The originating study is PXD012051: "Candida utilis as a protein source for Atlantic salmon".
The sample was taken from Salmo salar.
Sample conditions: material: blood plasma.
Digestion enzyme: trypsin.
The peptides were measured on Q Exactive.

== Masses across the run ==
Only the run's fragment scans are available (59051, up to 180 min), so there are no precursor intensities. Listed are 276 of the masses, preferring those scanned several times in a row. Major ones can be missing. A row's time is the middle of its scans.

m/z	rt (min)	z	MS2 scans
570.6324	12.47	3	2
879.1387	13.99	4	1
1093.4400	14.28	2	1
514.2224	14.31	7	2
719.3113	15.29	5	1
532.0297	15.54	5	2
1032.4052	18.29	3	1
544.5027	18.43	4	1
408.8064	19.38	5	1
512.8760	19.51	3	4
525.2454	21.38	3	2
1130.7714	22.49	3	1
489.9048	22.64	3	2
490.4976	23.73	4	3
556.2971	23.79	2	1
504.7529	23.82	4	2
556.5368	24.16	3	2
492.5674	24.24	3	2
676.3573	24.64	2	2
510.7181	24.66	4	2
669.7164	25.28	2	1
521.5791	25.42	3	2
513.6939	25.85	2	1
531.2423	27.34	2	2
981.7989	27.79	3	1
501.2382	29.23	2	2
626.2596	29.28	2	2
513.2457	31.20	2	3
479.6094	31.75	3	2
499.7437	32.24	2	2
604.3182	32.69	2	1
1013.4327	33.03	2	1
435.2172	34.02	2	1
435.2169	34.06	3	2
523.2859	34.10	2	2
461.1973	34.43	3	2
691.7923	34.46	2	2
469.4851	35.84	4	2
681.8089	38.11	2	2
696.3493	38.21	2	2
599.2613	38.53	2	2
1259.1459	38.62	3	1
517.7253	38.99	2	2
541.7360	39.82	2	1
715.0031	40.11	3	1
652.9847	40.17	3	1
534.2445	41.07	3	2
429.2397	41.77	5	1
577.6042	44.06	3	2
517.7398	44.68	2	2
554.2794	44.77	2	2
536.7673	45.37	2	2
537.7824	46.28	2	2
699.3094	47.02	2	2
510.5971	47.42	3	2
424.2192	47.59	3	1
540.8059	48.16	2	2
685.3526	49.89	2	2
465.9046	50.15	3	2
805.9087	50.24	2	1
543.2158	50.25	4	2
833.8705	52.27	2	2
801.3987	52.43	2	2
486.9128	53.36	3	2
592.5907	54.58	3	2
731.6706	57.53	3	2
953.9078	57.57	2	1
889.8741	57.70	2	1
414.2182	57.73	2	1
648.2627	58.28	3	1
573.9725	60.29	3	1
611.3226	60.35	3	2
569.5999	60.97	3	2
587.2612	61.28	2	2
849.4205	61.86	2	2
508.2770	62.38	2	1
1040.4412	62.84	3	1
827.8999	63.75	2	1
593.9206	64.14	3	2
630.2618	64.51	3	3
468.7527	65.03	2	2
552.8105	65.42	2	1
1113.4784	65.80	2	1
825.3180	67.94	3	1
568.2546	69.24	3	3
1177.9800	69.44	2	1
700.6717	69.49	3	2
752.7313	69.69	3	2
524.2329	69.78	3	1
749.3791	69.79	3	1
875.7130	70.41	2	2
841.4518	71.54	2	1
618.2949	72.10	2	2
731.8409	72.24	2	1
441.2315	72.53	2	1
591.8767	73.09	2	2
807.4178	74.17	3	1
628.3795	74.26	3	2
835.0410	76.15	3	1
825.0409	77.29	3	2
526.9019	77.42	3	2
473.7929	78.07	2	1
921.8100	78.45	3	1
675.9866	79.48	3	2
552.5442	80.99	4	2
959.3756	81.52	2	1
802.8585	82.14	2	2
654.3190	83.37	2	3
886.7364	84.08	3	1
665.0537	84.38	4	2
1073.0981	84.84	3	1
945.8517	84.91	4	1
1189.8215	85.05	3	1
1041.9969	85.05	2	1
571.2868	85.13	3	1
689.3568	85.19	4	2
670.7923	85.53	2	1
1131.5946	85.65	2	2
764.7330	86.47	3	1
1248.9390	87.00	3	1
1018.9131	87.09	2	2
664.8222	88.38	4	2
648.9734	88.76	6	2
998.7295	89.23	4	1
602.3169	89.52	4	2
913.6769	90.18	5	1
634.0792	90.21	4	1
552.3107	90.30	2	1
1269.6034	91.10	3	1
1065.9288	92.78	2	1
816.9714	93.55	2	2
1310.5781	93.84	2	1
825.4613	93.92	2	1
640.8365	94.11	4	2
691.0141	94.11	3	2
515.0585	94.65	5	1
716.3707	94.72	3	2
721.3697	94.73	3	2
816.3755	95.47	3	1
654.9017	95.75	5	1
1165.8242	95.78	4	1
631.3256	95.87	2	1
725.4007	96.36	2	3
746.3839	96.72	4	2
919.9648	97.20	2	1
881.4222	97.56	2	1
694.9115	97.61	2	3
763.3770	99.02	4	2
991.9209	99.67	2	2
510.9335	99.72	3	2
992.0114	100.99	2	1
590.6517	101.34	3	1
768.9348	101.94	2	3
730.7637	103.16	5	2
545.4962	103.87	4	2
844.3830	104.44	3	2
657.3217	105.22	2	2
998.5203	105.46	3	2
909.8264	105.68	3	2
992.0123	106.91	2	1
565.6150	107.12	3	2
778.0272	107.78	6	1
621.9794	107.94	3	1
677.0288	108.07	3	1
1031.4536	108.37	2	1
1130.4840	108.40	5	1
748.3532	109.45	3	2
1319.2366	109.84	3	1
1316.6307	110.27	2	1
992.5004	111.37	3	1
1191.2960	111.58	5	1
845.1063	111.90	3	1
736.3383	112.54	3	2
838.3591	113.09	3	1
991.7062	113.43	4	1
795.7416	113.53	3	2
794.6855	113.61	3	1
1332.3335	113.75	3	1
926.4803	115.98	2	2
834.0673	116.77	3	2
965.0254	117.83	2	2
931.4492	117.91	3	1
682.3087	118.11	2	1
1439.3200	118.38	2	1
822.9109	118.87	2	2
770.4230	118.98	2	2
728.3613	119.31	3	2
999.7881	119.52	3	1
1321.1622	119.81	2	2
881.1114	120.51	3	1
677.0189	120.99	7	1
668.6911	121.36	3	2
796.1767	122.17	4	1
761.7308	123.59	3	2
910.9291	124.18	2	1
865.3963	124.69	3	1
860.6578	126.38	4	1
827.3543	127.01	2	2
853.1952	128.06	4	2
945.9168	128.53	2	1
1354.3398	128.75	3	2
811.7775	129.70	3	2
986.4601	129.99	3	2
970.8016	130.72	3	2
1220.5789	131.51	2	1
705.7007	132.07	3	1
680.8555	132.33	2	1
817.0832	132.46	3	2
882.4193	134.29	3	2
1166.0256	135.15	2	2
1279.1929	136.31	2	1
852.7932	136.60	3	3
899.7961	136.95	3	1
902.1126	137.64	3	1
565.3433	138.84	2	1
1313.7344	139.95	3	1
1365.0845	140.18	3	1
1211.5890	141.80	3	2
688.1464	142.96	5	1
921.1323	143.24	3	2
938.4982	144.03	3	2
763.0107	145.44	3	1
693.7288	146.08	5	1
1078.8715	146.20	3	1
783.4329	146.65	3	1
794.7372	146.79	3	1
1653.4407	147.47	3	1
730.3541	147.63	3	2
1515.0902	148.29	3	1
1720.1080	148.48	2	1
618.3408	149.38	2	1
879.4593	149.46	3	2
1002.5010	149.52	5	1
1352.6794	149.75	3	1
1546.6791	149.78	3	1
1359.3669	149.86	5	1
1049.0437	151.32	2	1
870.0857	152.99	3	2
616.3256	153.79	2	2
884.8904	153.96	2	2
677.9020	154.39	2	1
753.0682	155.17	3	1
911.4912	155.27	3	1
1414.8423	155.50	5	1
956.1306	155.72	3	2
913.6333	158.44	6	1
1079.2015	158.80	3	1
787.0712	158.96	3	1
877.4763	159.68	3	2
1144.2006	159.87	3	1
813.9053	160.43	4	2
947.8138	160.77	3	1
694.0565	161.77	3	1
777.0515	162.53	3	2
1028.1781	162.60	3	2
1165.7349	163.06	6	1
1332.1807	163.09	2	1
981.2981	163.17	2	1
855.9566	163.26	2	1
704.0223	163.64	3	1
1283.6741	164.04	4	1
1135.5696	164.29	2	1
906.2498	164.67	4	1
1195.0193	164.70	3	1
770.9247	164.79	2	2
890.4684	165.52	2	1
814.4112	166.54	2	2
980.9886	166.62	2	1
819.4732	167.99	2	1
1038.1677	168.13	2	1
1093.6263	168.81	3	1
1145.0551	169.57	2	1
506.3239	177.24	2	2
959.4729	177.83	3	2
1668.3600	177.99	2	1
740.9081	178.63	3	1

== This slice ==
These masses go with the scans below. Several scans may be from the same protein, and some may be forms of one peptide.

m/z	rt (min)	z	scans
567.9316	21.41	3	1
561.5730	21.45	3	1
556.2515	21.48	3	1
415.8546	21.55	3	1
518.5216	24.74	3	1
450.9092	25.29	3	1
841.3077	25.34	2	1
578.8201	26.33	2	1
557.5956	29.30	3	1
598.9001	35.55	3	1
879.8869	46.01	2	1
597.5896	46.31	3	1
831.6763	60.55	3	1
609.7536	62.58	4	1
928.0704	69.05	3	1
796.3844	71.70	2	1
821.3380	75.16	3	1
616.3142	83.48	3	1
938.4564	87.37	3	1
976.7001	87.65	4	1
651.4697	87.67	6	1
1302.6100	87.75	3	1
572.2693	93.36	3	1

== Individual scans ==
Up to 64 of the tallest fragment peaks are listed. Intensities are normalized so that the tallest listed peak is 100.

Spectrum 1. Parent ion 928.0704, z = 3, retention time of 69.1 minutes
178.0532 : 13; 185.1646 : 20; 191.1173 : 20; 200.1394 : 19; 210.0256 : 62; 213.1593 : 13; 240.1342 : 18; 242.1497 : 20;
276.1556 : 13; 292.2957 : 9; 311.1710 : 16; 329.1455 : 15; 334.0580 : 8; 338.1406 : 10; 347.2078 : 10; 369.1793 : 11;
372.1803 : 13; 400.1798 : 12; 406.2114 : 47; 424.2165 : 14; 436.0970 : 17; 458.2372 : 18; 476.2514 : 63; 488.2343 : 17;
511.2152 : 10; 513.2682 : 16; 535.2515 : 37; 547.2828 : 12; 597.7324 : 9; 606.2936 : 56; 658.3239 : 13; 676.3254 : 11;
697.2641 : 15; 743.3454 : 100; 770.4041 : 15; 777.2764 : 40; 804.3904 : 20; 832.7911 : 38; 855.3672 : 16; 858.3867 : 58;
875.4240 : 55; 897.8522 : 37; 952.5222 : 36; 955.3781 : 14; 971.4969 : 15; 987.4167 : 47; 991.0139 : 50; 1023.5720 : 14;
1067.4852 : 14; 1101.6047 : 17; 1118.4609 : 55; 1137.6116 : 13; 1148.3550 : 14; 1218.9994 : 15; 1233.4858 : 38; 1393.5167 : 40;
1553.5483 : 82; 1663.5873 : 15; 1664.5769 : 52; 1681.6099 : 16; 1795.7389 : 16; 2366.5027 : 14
Shortlist:
* FAKEAEQALLQC(cam)C(cam)DMEDHAEC(cam)VK, 0.99
From: Albumin 1 (alb1, P21848) (or a close relative)
Identified fragments:
y6+: 743.3454
y12+: 1553.5483
b4+: 476.2514
y7+: 858.3867
y5+: 606.2936
b8+: 875.4240
y9+: 1118.4609
y13-NH3+: 1664.5769
y3+: 406.2114
y8+: 987.4167
y11+: 1393.5167
y12++: 777.2764
y10+: 1233.4858
y13-NH3++: 832.7911
y14++: 897.8522
y4+: 535.2515
internal LQ: 242.1497
b7+: 804.3904
a2+: 191.1173
internal AK: 200.1394
b4-H2O+: 458.2372
internal C(cam)C(cam)D: 436.0970
b10+: 1101.6047
y13+: 1681.6099
y21+++: 855.3672
b9-NH3+: 971.4969
internal AEQ: 329.1455
y13-H2O+: 1663.5873
y11++: 697.2641
y6++: 372.1803
b6-H2O+: 658.3239
b5+: 547.2828
internal AEQA: 400.1798
b6+: 676.3254
b3+: 347.2078

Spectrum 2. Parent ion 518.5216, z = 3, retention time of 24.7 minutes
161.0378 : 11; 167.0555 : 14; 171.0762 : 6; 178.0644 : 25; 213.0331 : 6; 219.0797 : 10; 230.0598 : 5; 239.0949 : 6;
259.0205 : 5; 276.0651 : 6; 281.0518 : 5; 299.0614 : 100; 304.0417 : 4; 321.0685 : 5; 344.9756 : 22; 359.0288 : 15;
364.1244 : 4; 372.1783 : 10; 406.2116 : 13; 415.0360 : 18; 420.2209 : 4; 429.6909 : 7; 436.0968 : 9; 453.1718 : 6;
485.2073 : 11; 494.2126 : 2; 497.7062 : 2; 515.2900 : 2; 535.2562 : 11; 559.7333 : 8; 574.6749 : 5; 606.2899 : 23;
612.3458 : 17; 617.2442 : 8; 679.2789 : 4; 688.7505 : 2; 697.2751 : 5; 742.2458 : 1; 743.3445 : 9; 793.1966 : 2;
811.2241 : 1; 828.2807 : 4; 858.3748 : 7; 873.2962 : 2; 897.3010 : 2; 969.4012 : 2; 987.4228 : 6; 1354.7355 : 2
Compared with scan 1, this peptide measures about 1228.65 Da lighter. The peaks in common include that scan's y3+, y4+, y5+, y6+, y6++, y7+ and y8+.
Shortlist:
* C(cam)C(cam)DMEDHAEC(cam)VK, 0.99
From: Albumin 1 (alb1, P21848) (or a close relative)
Identified fragments:
y5+: 606.2899
y3+: 406.2116
y8-H2O++: 485.2073
y4+: 535.2562
y6++: 372.1783
y6+: 743.3445
b3+: 436.0968
y9++: 559.7333
y10++: 617.2442
y7+: 858.3748
y7++: 429.6909
internal EDHA: 453.1718
y8+: 987.4228
b2+: 321.0685
b9++: 574.6749
y11-NH3++: 688.7505
b6-H2O+: 793.1966
y8++: 494.2126
y8-H2O+: 969.4012

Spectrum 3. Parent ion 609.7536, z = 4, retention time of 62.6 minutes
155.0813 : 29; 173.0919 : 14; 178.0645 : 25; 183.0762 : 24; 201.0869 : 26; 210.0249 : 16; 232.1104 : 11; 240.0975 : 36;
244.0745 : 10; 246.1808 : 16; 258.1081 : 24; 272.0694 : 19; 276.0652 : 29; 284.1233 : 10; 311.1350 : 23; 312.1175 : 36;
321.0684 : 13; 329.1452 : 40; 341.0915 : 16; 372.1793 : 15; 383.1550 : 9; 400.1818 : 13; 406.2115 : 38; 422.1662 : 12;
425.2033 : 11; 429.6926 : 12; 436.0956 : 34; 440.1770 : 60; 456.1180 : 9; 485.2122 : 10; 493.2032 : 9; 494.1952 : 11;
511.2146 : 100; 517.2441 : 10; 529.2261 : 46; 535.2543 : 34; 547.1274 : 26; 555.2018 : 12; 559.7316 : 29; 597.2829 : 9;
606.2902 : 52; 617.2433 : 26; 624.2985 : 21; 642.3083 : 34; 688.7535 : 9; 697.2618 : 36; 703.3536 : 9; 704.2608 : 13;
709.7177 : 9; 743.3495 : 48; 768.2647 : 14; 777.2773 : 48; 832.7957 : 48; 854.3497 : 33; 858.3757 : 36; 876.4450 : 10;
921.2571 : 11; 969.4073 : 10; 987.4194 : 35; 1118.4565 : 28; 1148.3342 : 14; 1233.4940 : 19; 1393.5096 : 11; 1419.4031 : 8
Against scan 1, the neutral mass is about 346.20 Da lighter. Recurring here: that scan's y6++, y7+, y8+, y9+, y10+, y11+, y11++ and y12++. Shifted by that mass: that scan's b8+ to 529.2261 (b5+ here).
Shortlist:
* EAEQALLQC(cam)C(cam)DMEDHAEC(cam)VK, 0.99
From: Albumin 1 (alb1, P21848) (or a close relative)
Identified fragments:
b5-H2O+: 511.2146
b4-H2O+: 440.1770
y5+: 606.2902
y13-NH3++: 832.7957
y6+: 743.3495
y12++: 777.2773
b5+: 529.2261
internal AEQ: 329.1452
y3+: 406.2115
y11++: 697.2618
internal EQ-H2O: 240.0975
y7+: 858.3757
b3-H2O+: 312.1175
y8+: 987.4194
b6+: 642.3083
y4+: 535.2543
internal C(cam)C(cam)D: 436.0956
y9++: 559.7316
internal C(cam)D: 276.0652
y9+: 1118.4565
b2+: 201.0869
y10++: 617.2433
internal EQ: 258.1081
b2-H2O+: 183.0762
internal AEQ-H2O: 311.1350
b6-H2O+: 624.2985
y10+: 1233.4940
y2+: 246.1808
y6++: 372.1793
y12-H2O++: 768.2647
a2+: 173.0919
internal AEQA: 400.1818
internal C(cam)C(cam): 321.0684
y7++: 429.6926
y11+: 1393.5096
y8-H2O+: 969.4073
y8-H2O++: 485.2122
y4-H2O+: 517.2441
y11-NH3++: 688.7535

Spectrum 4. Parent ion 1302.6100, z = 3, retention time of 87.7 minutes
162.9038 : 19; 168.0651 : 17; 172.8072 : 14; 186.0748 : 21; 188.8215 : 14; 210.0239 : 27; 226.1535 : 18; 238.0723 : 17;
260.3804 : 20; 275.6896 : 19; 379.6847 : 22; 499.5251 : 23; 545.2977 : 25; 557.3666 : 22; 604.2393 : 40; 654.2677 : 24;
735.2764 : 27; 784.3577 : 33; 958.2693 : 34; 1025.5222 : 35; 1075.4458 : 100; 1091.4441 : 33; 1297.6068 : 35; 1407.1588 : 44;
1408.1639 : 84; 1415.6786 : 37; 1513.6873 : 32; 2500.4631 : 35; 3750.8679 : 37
Shortlist:
* GSC(cam)VEAMKP(ox)DPKPDGLSEHYDIHADIAAVC(cam)QTFTK isolated at M+2, 0.30
* GSC(cam)VEAMKPDPKPDGLSEH(ox)YDIHADIAAVC(cam)QTFTK isolated at M+2, 0.05
* GSC(cam)VEAMKPDPKPDGLSEHYDIH(ox)ADIAAVC(cam)QTFTK isolated at M+2, 0.05
* GSC(cam)VEAM(ox)KPDPKPDGLSEHYDIHADIAAVC(cam)QTFTK isolated at M+2, 0.05
From: Albumin 1 (alb1, P21848), if the peptide is right
Identified fragments (best match):
y25++: 1407.1588
b6+: 604.2393
y9+: 1025.5222
y6+: 784.3577
b10+: 1091.4441
b7+: 735.2764

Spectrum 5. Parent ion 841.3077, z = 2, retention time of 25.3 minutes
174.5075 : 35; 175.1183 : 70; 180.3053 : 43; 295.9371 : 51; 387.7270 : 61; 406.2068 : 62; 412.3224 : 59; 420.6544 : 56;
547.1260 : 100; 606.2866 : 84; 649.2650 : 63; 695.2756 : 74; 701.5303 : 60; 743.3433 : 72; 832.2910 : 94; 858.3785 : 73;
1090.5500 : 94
Against scan 2, this peptide measures about 128.06 Da heavier. Shared peaks include scan 2's y3+, y5+, y6+ and y7+.
Shortlist:
* QC(cam)C(cam)DMEDHAEC(cam)VK, 0.90
From: Albumin 1 (alb1, P21848) (or a close relative)
Identified fragments:
b4-NH3+: 547.1260
precursor-H2O++: 832.2910
y5+: 606.2866
y7+: 858.3785
y6+: 743.3433
y3+: 406.2068

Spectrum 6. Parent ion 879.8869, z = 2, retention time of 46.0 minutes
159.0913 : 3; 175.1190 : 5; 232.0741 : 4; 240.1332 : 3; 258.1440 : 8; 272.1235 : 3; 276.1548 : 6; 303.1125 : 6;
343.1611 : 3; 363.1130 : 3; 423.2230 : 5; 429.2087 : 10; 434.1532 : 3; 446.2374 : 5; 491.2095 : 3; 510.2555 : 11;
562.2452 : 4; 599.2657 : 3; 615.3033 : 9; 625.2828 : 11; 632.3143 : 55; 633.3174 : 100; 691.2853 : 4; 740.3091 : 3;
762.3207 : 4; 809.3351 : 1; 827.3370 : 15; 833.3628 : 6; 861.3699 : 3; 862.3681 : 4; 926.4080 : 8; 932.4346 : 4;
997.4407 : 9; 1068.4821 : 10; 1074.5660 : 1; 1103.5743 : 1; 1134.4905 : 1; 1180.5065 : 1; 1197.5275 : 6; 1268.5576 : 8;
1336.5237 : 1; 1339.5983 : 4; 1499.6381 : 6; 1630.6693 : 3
Shortlist:
* KMC(cam)AAEAAVSDDSFEK, 0.99
From: Albumin 1 (alb1, P21848)
Identified fragments:
y7+: 827.3370
y4+: 510.2555
y5+: 625.2828
y10+: 1068.4821
y9+: 997.4407
y12+: 1268.5576
y8+: 926.4080
y2-H2O+: 258.1440
internal C(cam)AA: 303.1125
y2+: 276.1548
b8+: 833.3628
y11+: 1197.5275
y14+: 1499.6381
y3+: 423.2230
b9+: 932.4346
y13+: 1339.5983
b7+: 762.3207
b6+: 691.2853
b5+: 562.2452
y15+: 1630.6693
internal MC(cam)A: 363.1130
y6+: 740.3091
b4+: 491.2095
internal MC(cam)AA: 434.1532
internal AAEA: 343.1611
internal AAE: 272.1235
y11++: 599.2657
y7-H2O+: 809.3351
b11+: 1134.4905
y11-NH3+: 1180.5065

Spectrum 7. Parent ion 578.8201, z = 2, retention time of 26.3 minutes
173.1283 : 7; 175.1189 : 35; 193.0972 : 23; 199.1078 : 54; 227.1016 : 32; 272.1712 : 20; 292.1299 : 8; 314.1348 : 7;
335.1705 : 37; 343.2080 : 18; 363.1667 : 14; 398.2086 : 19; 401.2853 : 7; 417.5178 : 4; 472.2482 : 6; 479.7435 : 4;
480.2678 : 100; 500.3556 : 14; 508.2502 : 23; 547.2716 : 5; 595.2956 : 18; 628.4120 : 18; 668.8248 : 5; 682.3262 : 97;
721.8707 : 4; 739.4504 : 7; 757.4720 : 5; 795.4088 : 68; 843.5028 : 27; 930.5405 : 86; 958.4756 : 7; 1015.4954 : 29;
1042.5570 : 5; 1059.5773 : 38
Shortlist:
* PESSQQVILR, 0.99
From: Albumin 1 (alb1, P21848) (or a close relative)
Identified fragments:
y8+: 930.5405
a2+: 199.1078
y9+: 1059.5773
y1+: 175.1189
b2+: 227.1016
y7+: 843.5028
y5+: 628.4120
y4+: 500.3556
b3+: 314.1348
y3+: 401.2853
y6-NH3+: 739.4504
y9-NH3+: 1042.5570

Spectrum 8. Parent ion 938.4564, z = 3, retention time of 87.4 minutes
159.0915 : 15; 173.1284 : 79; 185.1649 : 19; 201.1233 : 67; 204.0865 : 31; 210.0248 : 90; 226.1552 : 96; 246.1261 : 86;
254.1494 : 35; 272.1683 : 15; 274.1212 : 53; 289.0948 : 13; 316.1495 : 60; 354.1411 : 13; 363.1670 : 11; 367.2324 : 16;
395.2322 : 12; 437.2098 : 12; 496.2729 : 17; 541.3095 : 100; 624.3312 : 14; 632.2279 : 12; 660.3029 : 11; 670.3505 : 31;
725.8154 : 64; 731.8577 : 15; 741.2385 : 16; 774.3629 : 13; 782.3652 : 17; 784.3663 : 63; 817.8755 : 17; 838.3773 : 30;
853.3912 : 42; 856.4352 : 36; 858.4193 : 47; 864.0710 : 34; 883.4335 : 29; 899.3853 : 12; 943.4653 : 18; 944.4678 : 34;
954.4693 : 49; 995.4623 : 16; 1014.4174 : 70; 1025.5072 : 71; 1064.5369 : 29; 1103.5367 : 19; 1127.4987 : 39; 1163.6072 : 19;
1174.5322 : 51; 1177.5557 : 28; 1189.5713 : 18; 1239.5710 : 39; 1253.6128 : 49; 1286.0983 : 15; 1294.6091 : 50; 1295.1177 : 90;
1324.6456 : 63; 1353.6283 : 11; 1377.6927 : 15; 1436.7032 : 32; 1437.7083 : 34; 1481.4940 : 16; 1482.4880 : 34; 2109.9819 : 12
Shortlist:
* PKPDGLSEHYDIHADIAAVC(cam)QTFTK, 0.99
From: Albumin 1 (alb1, P21848)
Identified fragments:
b2+: 226.1552
y23++ M+1: 1295.1177
y9+: 1025.5072
y6+: 784.3663
y12+: 1324.6456
y23++: 1294.6091
y11+: 1253.6128
y8+: 954.4693
b11+: 1239.5710
b15++: 838.3773
y7+: 883.4335
y19++: 1103.5367
b9-H2O+: 943.4653
y4+: 496.2729
y17++: 995.4623
y23-NH3++: 1286.0983
y5+: 624.3312
internal SEH: 354.1411
y3+: 395.2322

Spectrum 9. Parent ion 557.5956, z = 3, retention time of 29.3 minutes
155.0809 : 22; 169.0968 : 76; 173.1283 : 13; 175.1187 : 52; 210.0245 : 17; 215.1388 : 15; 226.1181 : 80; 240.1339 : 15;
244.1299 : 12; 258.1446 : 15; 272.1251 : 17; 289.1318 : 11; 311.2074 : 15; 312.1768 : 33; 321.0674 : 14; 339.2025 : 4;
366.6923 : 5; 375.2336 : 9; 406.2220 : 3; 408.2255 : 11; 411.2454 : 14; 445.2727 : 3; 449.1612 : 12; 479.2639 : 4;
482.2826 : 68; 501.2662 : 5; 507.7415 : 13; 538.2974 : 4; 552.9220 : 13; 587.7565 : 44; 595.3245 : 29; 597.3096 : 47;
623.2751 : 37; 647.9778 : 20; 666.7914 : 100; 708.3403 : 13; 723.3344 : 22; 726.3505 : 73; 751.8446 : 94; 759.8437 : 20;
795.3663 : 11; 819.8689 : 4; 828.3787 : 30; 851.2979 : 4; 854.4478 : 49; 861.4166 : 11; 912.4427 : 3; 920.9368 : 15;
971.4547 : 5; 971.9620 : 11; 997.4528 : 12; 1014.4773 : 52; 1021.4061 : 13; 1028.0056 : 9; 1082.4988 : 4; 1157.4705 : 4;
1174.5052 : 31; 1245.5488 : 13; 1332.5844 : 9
Shortlist:
* (+26)-AAGLSAC(cam)C(cam)KEDAVHR, 0.85
From: Albumin 1 (alb1, P21848) (or a close relative)
Identified fragments:
y11++: 666.7914
y13++: 751.8446
b3+: 226.1181
b2+: 169.0968
y6+: 726.3505
y4+: 482.2826
y1+: 175.1187
y8+: 1014.4773
y7+: 854.4478
y5+: 597.3096
y9++: 587.7565
y10++: 623.2751
y2+: 312.1768
y9+: 1174.5052
y12++: 723.3344
internal KE-H2O: 240.1339
a4+: 311.2074
internal KE: 258.1446
internal C(cam)C(cam): 321.0674
y3+: 411.2454
y8++: 507.7415
y6-H2O+: 708.3403
y10+: 1245.5488
internal C(cam)C(cam)K: 449.1612
y8-NH3+: 997.4528
b5-H2O+: 408.2255
internal C(cam)K: 289.1318
y11+: 1332.5844
y9-NH3+: 1157.4705
b4+: 339.2025
b6-H2O+: 479.2639

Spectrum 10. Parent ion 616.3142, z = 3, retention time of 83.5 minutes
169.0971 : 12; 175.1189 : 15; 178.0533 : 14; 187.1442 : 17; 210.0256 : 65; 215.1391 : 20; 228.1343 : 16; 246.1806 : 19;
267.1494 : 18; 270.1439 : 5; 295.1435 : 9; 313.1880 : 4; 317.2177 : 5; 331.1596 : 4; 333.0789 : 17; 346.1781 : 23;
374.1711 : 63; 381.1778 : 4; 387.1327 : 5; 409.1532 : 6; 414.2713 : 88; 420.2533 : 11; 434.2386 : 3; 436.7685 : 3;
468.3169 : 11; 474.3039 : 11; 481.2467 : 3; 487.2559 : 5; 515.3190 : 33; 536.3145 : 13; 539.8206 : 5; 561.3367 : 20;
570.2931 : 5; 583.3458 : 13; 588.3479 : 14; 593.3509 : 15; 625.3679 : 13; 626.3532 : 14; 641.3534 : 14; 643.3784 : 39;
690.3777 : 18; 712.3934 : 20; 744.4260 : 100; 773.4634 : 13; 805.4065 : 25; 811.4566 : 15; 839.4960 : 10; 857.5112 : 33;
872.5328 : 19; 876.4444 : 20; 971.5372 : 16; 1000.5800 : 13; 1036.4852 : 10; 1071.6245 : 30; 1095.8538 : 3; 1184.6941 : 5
Shortlist:
* (+26)-KTLVDEVC(cam)ADESVLSR, 0.65
From: Albumin 1 (alb1, P21848) (or a close relative), if the peptide is right
Identified fragments:
y7+: 805.4065
y8+: 876.4444
y5+: 561.3367
b6+: 712.3934
y6+: 690.3777
b7+: 811.4566
y1+: 175.1189
b5+: 583.3458
y4+: 474.3039
b4+: 468.3169

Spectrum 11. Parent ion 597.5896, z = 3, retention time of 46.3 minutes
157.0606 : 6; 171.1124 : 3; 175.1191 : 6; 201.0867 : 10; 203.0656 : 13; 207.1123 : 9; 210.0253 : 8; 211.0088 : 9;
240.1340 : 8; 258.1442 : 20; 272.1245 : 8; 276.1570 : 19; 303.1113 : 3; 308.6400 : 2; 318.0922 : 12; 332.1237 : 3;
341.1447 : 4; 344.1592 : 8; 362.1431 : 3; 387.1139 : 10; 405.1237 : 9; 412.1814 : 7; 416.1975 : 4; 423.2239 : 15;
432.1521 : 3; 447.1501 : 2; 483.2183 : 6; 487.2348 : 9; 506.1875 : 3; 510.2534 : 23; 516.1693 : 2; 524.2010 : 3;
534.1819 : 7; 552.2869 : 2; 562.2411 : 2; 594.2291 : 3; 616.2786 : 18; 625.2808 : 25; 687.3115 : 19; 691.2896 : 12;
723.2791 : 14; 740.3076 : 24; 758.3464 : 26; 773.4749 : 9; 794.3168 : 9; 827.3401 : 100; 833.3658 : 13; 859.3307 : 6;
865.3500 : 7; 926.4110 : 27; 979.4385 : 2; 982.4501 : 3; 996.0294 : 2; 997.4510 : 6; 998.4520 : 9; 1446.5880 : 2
Compared with scan 6, the neutral mass is about 31.99 Da heavier. Shared peaks include scan 6's y2+, y3+, y4+, y5+, y6+, y7+, y8+ and y9+. Shifted by that mass: scan 6's b5+ to 594.2291, b6+ to 723.2791, b7+ to 794.3168, b8+ to 865.3500.
Shortlist:
* KM(diox)C(cam)AAEAAVSDDSFEK, 0.85
From: Albumin 1 (alb1, P21848)
Identified fragments:
y7+: 827.3401
y8+: 926.4110
y5+: 625.2808
y6+: 740.3076
y4+: 510.2534
y2-H2O+: 258.1442
y2+: 276.1570
y3+: 423.2239
b6+: 723.2791
internal SD: 203.0656
internal SDD: 318.0922
internal AE: 201.0867
internal SDDS: 405.1237
b7+: 794.3168
internal AAE: 272.1245
b8+: 865.3500
y9+: 997.4510
b5+: 594.2291
b6++: 362.1431
internal AV: 171.1124
internal C(cam)AA: 303.1113
internal C(cam)AAE: 432.1521
y9-H2O+: 979.4385

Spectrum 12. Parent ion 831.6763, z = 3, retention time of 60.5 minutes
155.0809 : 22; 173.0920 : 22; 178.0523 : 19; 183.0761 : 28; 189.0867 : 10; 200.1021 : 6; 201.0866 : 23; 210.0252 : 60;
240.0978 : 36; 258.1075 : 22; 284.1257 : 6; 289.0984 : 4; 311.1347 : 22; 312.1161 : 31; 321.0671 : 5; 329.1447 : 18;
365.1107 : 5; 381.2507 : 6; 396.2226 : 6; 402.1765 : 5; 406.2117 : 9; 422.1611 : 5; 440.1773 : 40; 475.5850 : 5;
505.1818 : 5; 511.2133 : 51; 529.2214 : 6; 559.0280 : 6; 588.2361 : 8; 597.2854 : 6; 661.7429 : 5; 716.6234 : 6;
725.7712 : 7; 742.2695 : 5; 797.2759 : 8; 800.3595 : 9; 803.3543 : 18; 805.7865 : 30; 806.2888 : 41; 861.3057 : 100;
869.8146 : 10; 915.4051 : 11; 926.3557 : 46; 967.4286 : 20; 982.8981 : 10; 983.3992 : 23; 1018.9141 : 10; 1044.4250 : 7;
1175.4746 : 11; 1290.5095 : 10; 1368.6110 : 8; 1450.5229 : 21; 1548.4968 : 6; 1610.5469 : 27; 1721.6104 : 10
Against scan 3, this peptide measures about 57.02 Da heavier. Shared peaks include that scan's b2+, b5+ and y3+. Moved by the same mass, divided by the ion's charge: scan 3's y6+ to 800.3595, y7+ to 915.4051, y8+ to 1044.4250, y9+ to 1175.4746, y9++ to 588.2361.
Shortlist:
* EAEQALLQC(cam)C(cam)DMEDH(cam)AEC(cam)VK, 0.65
* EAEQALLQC(cam)C(cam)DMEDHAE(cam)C(cam)VK, 0.05
From: Albumin 1 (alb1, P21848) (or a close relative), if the peptide is right
Identified fragments (best match):
y13-NH3++: 861.3057
b5-H2O+: 511.2133
y14++: 926.3557
y12++ M+1: 806.2888
b4-H2O+: 440.1773
internal EQ-H2O: 240.0978
b3-H2O+: 312.1161
y12++: 805.7865
b2-H2O+: 183.0761
y12+: 1610.5469
b2+: 201.0866
y15++ M+1: 983.3992
a2+: 173.0920
internal EQ: 258.1075
internal AEQ-H2O: 311.1347
y11+: 1450.5229
internal AEQ: 329.1447
y9+: 1175.4746
y7+: 915.4051
y10+: 1290.5095
y13++: 869.8146
y13-NH3+: 1721.6104
y15++: 982.8981
y3+: 406.2117
y6+: 800.3595
y12-NH3++: 797.2759
y9++: 588.2361
y11++: 725.7712
y8+: 1044.4250
b5+: 529.2214
internal QA: 200.1021
internal C(cam)C(cam): 321.0671
internal LQC(cam): 402.1765

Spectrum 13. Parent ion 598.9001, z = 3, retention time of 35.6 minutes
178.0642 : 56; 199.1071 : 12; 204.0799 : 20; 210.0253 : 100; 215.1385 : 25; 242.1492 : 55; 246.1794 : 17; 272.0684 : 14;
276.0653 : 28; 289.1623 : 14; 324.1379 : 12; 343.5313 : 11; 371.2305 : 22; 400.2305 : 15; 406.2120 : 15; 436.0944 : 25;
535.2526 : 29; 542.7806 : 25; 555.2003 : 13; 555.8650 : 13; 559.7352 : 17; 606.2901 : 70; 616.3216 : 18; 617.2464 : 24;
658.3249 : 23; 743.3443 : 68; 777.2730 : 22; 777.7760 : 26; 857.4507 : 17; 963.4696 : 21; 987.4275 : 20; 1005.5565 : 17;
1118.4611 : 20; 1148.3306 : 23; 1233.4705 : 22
Compared with scan 5, the neutral mass is about 113.08 Da heavier. Recurring here: scan 5's y3+, y5+ and y6+.
Shortlist:
* LQC(cam)C(cam)DMEDHAEC(cam)VK, 0.99
From: Albumin 1 (alb1, P21848) (or a close relative)
Identified fragments:
y5+: 606.2901
y6+: 743.3443
b2+: 242.1492
y4+: 535.2526
internal C(cam)D: 276.0653
y12++ M+1: 777.7760
internal C(cam)C(cam)D: 436.0944
y10++: 617.2464
y12++: 777.2730
y10+: 1233.4705
y9+: 1118.4611
y8+: 987.4275
y2+: 246.1794
y9++: 559.7352
y3+: 406.2120

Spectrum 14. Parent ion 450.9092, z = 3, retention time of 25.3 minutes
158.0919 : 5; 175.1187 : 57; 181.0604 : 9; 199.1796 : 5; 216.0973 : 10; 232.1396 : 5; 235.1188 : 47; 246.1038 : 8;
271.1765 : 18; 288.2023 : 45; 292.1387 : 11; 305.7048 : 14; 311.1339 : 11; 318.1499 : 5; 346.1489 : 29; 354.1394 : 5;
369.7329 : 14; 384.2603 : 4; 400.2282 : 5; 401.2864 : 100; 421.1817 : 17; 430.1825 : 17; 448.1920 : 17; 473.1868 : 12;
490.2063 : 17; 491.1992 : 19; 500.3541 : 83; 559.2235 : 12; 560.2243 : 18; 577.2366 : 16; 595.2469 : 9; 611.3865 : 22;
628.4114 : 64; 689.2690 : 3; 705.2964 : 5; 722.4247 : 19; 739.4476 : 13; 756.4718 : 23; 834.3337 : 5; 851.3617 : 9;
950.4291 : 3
Relative to scan 7, the neutral mass is about 194.08 Da heavier. Recurring here: scan 7's y1+, y3+, y4+ and y5+. Moved by the same mass: scan 7's b2+ to 421.1817 (b3+ here).
Shortlist:
* H(cam)PESSQQVILR, 0.65
* HPE(cam)SSQQVILR, 0.10
From: Albumin 1 (alb1, P21848) (or a close relative), if the peptide is right
Identified fragments (best match):
y3+: 401.2864
y4+: 500.3541
y5+: 628.4114
y1+: 175.1187
y2+: 288.2023
y6+: 756.4718
y5-NH3+: 611.3865
y2-NH3+: 271.1765
b4-H2O+: 490.2063
b3+: 421.1817
b5-H2O+: 577.2366
y6-NH3+: 739.4476
b2+: 292.1387
internal SQ: 216.0973
b5+: 595.2469
b7+: 851.3617
y1-NH3+: 158.0919
b6-H2O+: 705.2964
b7-NH3+: 834.3337
y3-NH3+: 384.2603
b8+: 950.4291

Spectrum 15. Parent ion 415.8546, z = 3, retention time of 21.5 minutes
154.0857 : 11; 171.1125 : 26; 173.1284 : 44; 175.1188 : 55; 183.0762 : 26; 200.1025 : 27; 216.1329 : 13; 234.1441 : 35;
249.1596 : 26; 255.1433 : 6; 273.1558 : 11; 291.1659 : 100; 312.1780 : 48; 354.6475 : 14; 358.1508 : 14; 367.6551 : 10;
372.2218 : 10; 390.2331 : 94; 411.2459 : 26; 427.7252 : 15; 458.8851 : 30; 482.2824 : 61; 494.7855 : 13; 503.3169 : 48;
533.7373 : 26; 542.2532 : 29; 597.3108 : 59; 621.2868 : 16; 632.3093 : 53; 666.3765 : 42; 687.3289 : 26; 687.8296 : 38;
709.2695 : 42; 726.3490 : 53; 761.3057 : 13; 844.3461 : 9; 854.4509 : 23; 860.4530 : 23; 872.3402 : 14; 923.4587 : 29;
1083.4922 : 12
Compared with scan 9, the neutral mass is about 425.22 Da lighter. The peaks in common include scan 9's y1+, y2+, y3+, y4+, y5+, y6+ and y7+.
Shortlist:
* AC(cam)C(cam)KEDAVHR, 0.99
From: Albumin 1 (alb1, P21848) (or a close relative)
Identified fragments:
y4+: 482.2824
y5+: 597.3108
y1+: 175.1188
y6+: 726.3490
y2+: 312.1780
y3+: 411.2459
y7+: 854.4509
y7++: 427.7252

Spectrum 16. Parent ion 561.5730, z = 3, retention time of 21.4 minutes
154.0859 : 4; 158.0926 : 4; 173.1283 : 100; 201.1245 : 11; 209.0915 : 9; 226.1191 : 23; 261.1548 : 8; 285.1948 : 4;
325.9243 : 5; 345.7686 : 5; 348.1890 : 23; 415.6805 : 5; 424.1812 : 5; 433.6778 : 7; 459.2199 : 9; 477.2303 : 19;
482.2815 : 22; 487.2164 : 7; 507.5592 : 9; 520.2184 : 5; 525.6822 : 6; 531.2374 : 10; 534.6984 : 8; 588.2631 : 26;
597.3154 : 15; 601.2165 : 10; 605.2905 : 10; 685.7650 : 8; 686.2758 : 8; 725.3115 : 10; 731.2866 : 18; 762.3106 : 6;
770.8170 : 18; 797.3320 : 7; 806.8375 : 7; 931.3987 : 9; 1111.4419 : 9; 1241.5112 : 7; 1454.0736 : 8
Shortlist:
* AAGLSAC(cam)C(cam)KEDAVHR plus a calcium ion in place of two protons (+37.947 Da), site not determined, 0.40
From: Albumin 1 (alb1, P21848) (or a close relative), if the peptide is right
Identified fragments:
y4+: 482.2815
y13++: 770.8170
b11++: 601.2165
b10-H2O++: 534.6984
b13++: 686.2758
y11++: 685.7650
y14-H2O++: 797.3320
y13-NH3++: 762.3106
y1-NH3+: 158.0926

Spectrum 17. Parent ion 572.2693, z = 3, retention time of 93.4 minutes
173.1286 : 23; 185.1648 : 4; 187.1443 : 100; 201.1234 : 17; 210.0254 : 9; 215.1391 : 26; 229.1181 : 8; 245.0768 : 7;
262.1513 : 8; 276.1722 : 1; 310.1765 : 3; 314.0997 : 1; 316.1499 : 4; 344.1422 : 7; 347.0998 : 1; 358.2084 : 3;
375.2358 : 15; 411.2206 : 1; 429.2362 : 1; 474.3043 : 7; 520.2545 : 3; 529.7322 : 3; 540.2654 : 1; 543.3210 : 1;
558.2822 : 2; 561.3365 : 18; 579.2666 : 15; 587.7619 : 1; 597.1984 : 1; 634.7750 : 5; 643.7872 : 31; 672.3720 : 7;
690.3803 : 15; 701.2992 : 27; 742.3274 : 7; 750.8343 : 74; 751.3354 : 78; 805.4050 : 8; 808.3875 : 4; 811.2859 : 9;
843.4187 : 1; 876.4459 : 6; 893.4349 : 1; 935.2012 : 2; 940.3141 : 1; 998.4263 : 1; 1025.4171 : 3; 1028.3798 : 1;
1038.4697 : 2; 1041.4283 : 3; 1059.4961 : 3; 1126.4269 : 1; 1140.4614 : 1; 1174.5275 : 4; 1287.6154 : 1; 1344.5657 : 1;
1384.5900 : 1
Shortlist: not identified

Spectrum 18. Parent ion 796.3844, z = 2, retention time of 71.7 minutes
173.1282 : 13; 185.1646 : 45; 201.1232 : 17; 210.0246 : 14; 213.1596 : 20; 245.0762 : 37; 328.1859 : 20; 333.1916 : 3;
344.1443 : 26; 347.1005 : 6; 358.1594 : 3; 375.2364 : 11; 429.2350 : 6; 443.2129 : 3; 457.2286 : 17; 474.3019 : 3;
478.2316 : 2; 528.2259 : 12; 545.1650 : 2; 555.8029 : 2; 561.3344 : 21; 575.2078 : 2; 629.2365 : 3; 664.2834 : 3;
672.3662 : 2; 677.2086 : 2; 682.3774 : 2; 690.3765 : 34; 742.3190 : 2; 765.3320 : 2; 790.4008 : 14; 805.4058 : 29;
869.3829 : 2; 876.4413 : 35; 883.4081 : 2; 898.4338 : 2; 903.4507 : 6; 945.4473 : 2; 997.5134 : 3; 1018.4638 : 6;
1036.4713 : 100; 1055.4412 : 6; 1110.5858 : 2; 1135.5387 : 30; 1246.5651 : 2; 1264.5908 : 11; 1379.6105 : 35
Shortlist:
* LVDEVC(cam)ADESVLSR, 0.99
From: Albumin 1 (alb1, P21848) (or a close relative)
Identified fragments:
y9+: 1036.4713
a2+: 185.1646
internal DE: 245.0762
y12+: 1379.6105
y8+: 876.4413
y6+: 690.3765
y10+: 1135.5387
y7+: 805.4058
internal VDE: 344.1443
y5+: 561.3344
b3+: 328.1859
b2+: 213.1596
internal LS: 201.1232
b4+: 457.2286
internal LS-CO: 173.1282
y3+: 375.2364
y11+: 1264.5908
y9-H2O+: 1018.4638
a4+: 429.2350
internal C(cam)AD: 347.1005
internal VDEV: 443.2129
y4+: 474.3019
y11-H2O+: 1246.5651
y6-H2O+: 672.3662

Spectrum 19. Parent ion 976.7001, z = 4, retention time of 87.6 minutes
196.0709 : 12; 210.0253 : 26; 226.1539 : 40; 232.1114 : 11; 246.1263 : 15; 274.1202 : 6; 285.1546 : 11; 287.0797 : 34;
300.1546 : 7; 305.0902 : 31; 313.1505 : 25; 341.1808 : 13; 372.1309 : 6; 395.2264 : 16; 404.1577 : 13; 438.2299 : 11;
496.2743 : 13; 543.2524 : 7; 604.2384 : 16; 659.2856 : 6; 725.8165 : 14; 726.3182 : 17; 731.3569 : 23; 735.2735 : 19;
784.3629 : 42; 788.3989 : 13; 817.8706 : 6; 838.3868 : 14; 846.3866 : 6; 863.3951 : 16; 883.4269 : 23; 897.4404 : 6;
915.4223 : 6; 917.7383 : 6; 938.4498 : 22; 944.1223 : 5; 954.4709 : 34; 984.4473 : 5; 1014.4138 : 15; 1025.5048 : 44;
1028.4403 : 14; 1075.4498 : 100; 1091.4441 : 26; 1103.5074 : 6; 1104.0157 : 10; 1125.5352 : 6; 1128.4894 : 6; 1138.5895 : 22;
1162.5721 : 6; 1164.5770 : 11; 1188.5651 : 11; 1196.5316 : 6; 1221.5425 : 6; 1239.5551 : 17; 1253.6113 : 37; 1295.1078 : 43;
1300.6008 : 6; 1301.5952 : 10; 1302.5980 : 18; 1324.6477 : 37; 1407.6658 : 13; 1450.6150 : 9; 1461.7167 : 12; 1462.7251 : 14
Against scan 8, this peptide measures about 1090.42 Da heavier. Recurring here: scan 8's y3+, y4+, y6+, y7+, y8+, y9+, y11+ and y12+.
Shortlist:
* GSC(cam)VEAM(ox)KPDPKPDGLSEHYDIHADIAAVC(cam)QTFTK, 0.55
* GSC(cam)VEAMKPDPKP(ox)DGLSEHYDIHADIAAVC(cam)QTFTK, 0.30
From: Albumin 1 (alb1, P21848)
Identified fragments (best match):
y9+: 1025.5048
y6+: 784.3629
internal KP: 226.1539
y11+: 1253.6113
y12+: 1324.6477
y8+: 954.4709
b3-H2O+: 287.0797
b3+: 305.0902
b10+: 1091.4441
y13++: 731.3569
y7+: 883.4269
y25+++: 938.4498
y10+: 1138.5895
b6+: 604.2384
y23+++: 863.3951
y3+: 395.2264
y13+ M+1: 1462.7251
internal KPD: 341.1808
b4+: 404.1577
y4+: 496.2743
y13+: 1461.7167
y21++: 1188.5651
internal KPDP: 438.2299
y19++ M+1: 1104.0157
internal VEA: 300.1546
y19++: 1103.5074

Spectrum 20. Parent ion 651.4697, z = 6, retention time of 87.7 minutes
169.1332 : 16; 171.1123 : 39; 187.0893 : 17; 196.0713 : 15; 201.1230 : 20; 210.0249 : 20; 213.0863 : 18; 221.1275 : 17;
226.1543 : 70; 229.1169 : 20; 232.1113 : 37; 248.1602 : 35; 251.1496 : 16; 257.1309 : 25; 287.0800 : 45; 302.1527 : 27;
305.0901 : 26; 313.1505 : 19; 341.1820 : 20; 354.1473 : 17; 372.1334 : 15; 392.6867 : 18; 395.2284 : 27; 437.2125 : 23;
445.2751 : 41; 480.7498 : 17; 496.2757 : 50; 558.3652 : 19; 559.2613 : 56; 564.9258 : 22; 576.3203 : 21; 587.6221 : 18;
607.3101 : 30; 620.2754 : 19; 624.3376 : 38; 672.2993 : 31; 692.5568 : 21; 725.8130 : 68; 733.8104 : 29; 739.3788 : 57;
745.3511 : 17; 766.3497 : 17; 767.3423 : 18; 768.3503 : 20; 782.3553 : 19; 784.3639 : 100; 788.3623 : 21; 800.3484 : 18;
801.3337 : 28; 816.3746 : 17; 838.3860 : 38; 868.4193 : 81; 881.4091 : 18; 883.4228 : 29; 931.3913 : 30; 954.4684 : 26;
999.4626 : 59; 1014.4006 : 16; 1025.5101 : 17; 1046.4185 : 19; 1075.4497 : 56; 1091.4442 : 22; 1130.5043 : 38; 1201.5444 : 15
Relative to scan 8, this peptide measures about 1090.43 Da heavier. Shared peaks include that scan's y3+, y4+, y5+, y6+, y7+, y8+ and y9+.
Shortlist:
* GSC(cam)VEAM(ox)KPDPKPDGLSEHYDIHADIAAVC(cam)QTFTK, 0.90
From: Albumin 1 (alb1, P21848)
Identified fragments:
y6+: 784.3639
y4+: 496.2757
b3-H2O+: 287.0800
y5+: 624.3376
y2+: 248.1602
y5-NH3+: 607.3101
y7+: 883.4228
y3+: 395.2284
b3+: 305.0901
y8+: 954.4684
internal DIHA: 437.2125
b10+: 1091.4442
internal KPD: 341.1820
y6++: 392.6867
y6-NH3+: 767.3423
y9+: 1025.5101
y6-H2O+: 766.3497

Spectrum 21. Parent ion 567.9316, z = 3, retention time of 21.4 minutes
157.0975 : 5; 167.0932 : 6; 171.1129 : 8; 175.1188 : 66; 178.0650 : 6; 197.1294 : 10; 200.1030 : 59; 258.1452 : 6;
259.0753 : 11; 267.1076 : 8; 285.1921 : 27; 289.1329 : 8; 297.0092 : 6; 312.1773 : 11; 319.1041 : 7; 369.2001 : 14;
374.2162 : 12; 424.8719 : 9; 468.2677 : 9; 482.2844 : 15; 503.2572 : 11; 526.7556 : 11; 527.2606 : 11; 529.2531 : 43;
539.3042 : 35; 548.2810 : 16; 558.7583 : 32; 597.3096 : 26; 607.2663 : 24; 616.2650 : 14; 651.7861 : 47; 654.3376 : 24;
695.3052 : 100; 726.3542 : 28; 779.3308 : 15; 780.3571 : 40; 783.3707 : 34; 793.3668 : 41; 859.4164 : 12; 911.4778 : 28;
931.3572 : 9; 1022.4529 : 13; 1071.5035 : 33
Shortlist:
* AAGLSAC(cam)C(cam)KEDAVH(cam)R, 0.65
* AAGLSAC(cam)C(cam)K(cam)EDAVHR, 0.05
From: Albumin 1 (alb1, P21848) (or a close relative), if the peptide is right
Identified fragments (best match):
y11++: 695.3052
y1+: 175.1188
b3+: 200.1030
y10++: 651.7861
y13++: 780.3571
y4+: 539.3042
y6+: 783.3707
y8+: 1071.5035
y7+: 911.4778
y9-H2O++: 607.2663
y5+: 654.3376
y9++: 616.2650
y2+: 369.2001
y3+: 468.2677
internal C(cam)K: 289.1329
internal GL: 171.1129
internal KE: 258.1452

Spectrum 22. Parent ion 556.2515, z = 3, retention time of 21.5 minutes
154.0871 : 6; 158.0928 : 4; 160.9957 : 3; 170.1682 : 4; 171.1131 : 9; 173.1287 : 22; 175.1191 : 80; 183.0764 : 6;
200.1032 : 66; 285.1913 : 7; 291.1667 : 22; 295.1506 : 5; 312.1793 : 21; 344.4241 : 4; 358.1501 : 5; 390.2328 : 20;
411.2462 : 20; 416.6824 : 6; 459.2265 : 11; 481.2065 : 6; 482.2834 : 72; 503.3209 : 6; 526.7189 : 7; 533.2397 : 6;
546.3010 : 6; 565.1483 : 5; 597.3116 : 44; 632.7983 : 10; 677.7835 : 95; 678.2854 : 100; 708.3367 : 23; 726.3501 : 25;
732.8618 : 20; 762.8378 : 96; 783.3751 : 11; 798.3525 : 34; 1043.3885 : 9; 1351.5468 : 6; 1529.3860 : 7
Against scan 9, this peptide measures about 4.03 Da lighter. The peaks in common include that scan's y1+, y2+, y3+, y4+ and y5+.
Shortlist:
* AAGLSAC(cam)C(cam)KEDAVHR with a sodium ion in place of a proton (+21.982 Da); the site is not settled, 0.90
From: Albumin 1 (alb1, P21848) (or a close relative)
Identified fragments:
b13++: 678.2854
y13++: 762.8378
y11++: 677.7835
y1+: 175.1191
y4+: 482.2834
b3+: 200.1032
y5+: 597.3116
y14++: 798.3525
y2+: 312.1793
y3+: 411.2462
internal GL: 171.1131
b10-H2O++: 526.7189
y2-NH3+: 295.1506
y1-NH3+: 158.0928

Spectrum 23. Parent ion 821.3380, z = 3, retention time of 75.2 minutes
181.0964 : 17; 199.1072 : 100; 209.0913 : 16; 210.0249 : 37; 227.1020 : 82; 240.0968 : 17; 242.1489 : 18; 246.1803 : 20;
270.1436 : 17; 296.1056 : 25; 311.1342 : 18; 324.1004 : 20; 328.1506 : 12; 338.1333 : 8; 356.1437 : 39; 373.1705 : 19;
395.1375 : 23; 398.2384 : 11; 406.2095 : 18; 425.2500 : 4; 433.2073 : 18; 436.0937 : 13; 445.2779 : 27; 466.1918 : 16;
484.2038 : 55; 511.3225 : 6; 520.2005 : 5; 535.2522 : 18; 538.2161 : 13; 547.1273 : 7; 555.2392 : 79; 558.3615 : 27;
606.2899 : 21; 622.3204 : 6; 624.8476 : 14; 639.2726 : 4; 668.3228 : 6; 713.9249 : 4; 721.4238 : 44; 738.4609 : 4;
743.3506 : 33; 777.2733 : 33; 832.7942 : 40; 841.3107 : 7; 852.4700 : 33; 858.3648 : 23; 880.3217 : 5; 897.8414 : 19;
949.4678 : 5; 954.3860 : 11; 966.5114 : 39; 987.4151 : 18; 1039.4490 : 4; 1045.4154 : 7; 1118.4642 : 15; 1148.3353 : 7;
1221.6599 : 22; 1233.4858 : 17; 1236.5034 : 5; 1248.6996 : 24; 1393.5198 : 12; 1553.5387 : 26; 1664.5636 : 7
Relative to scan 3, this peptide measures about 26.01 Da heavier. Recurring here: scan 3's y5+, y6+, y7+, y8+, y9+, y10+, y11+ and y12++. Moved by the same mass: that scan's b5+ to 555.2392, b6+ to 668.3228.
Shortlist:
* (+26)-EAEQALLQC(cam)C(cam)DMEDHAEC(cam)VK, 0.90
From: Albumin 1 (alb1, P21848) (or a close relative)
Identified fragments:
a2+: 199.1072
b2+: 227.1020
b5+: 555.2392
b4+: 484.2038
y13-NH3++: 832.7942
b3+: 356.1437
y6+: 743.3506
y12++: 777.2733
y12+: 1553.5387
y7+: 858.3648
y5+: 606.2899
y2+: 246.1803
y14++: 897.8414
y3+: 406.2095
y4+: 535.2522
y8+: 987.4151
internal LQ: 242.1489
y10+: 1233.4858
b4-H2O+: 466.1918
b2-H2O+: 209.0913
y9+: 1118.4642
internal C(cam)C(cam)D: 436.0937
b5-NH3+: 538.2161
a3+: 328.1506
y11+: 1393.5198
y15++: 954.3860
b3-H2O+: 338.1333
y13++: 841.3107
y13-NH3+: 1664.5636
y17-NH3++: 1045.4154
b6+: 668.3228

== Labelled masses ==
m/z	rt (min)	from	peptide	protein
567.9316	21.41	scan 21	AAGLSAC(cam)C(cam)KEDAVH(cam)R (uncertain)	alb1 (or a close relative), if the peptide is right
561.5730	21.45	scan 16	AAGLSAC(cam)C(cam)KEDAVHR, carrying a calcium ion in place of two protons (+37.947 Da) at an undetermined site (only a guess)	alb1 (or a close relative), if the peptide is right
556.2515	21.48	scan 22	AAGLSAC(cam)C(cam)KEDAVHR with a sodium ion in place of a proton (+21.982 Da) (unlocalised)	alb1 (or a close relative)
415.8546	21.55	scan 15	AC(cam)C(cam)KEDAVHR	alb1 (or a close relative)
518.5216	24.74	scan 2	C(cam)C(cam)DMEDHAEC(cam)VK	alb1 (or a close relative)
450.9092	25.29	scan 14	H(cam)PESSQQVILR (uncertain)	alb1 (or a close relative), if the peptide is right
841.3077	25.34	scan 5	QC(cam)C(cam)DMEDHAEC(cam)VK	alb1 (or a close relative)
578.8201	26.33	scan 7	PESSQQVILR	alb1 (or a close relative)
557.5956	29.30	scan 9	(+26)-AAGLSAC(cam)C(cam)KEDAVHR	alb1 (or a close relative)
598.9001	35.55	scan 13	LQC(cam)C(cam)DMEDHAEC(cam)VK	alb1 (or a close relative)
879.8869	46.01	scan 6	KMC(cam)AAEAAVSDDSFEK	alb1
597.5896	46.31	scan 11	KM(diox)C(cam)AAEAAVSDDSFEK	alb1
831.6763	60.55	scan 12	EAEQALLQC(cam)C(cam)DMEDH(cam)AEC(cam)VK (uncertain)	alb1 (or a close relative), if the peptide is right
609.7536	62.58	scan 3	EAEQALLQC(cam)C(cam)DMEDHAEC(cam)VK	alb1 (or a close relative)
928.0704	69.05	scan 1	FAKEAEQALLQC(cam)C(cam)DMEDHAEC(cam)VK	alb1 (or a close relative)
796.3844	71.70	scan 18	LVDEVC(cam)ADESVLSR	alb1 (or a close relative)
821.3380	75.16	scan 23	(+26)-EAEQALLQC(cam)C(cam)DMEDHAEC(cam)VK	alb1 (or a close relative)
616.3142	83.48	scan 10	(+26)-KTLVDEVC(cam)ADESVLSR (uncertain)	alb1 (or a close relative), if the peptide is right
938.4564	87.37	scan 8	PKPDGLSEHYDIHADIAAVC(cam)QTFTK	alb1
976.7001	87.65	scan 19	GSC(cam)VEAM(ox)KPDPKPDGLSEHYDIHADIAAVC(cam)QTFTK (site uncertain)	alb1
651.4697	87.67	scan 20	GSC(cam)VEAM(ox)KPDPKPDGLSEHYDIHADIAAVC(cam)QTFTK	alb1
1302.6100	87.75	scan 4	GSC(cam)VEAMKP(ox)DPKPDGLSEHYDIHADIAAVC(cam)QTFTK isolated at M+2 (only a guess)	alb1, if the peptide is right
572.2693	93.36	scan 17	not assigned	-

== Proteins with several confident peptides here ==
- Scans 1, 2, 3, 5, 6, 7, 8, 9, 11, 13, 15, 18, 19, 20, 22 and 23: 12 peptides of Albumin 1 (alb1, P21848). These scans cover residues 278-341, 359-391 and 412-427 of its 608 residues. 9 of the peptides could also come from a close relative. Scans 4, 10, 12, 14, 16 and 21 may belong here too.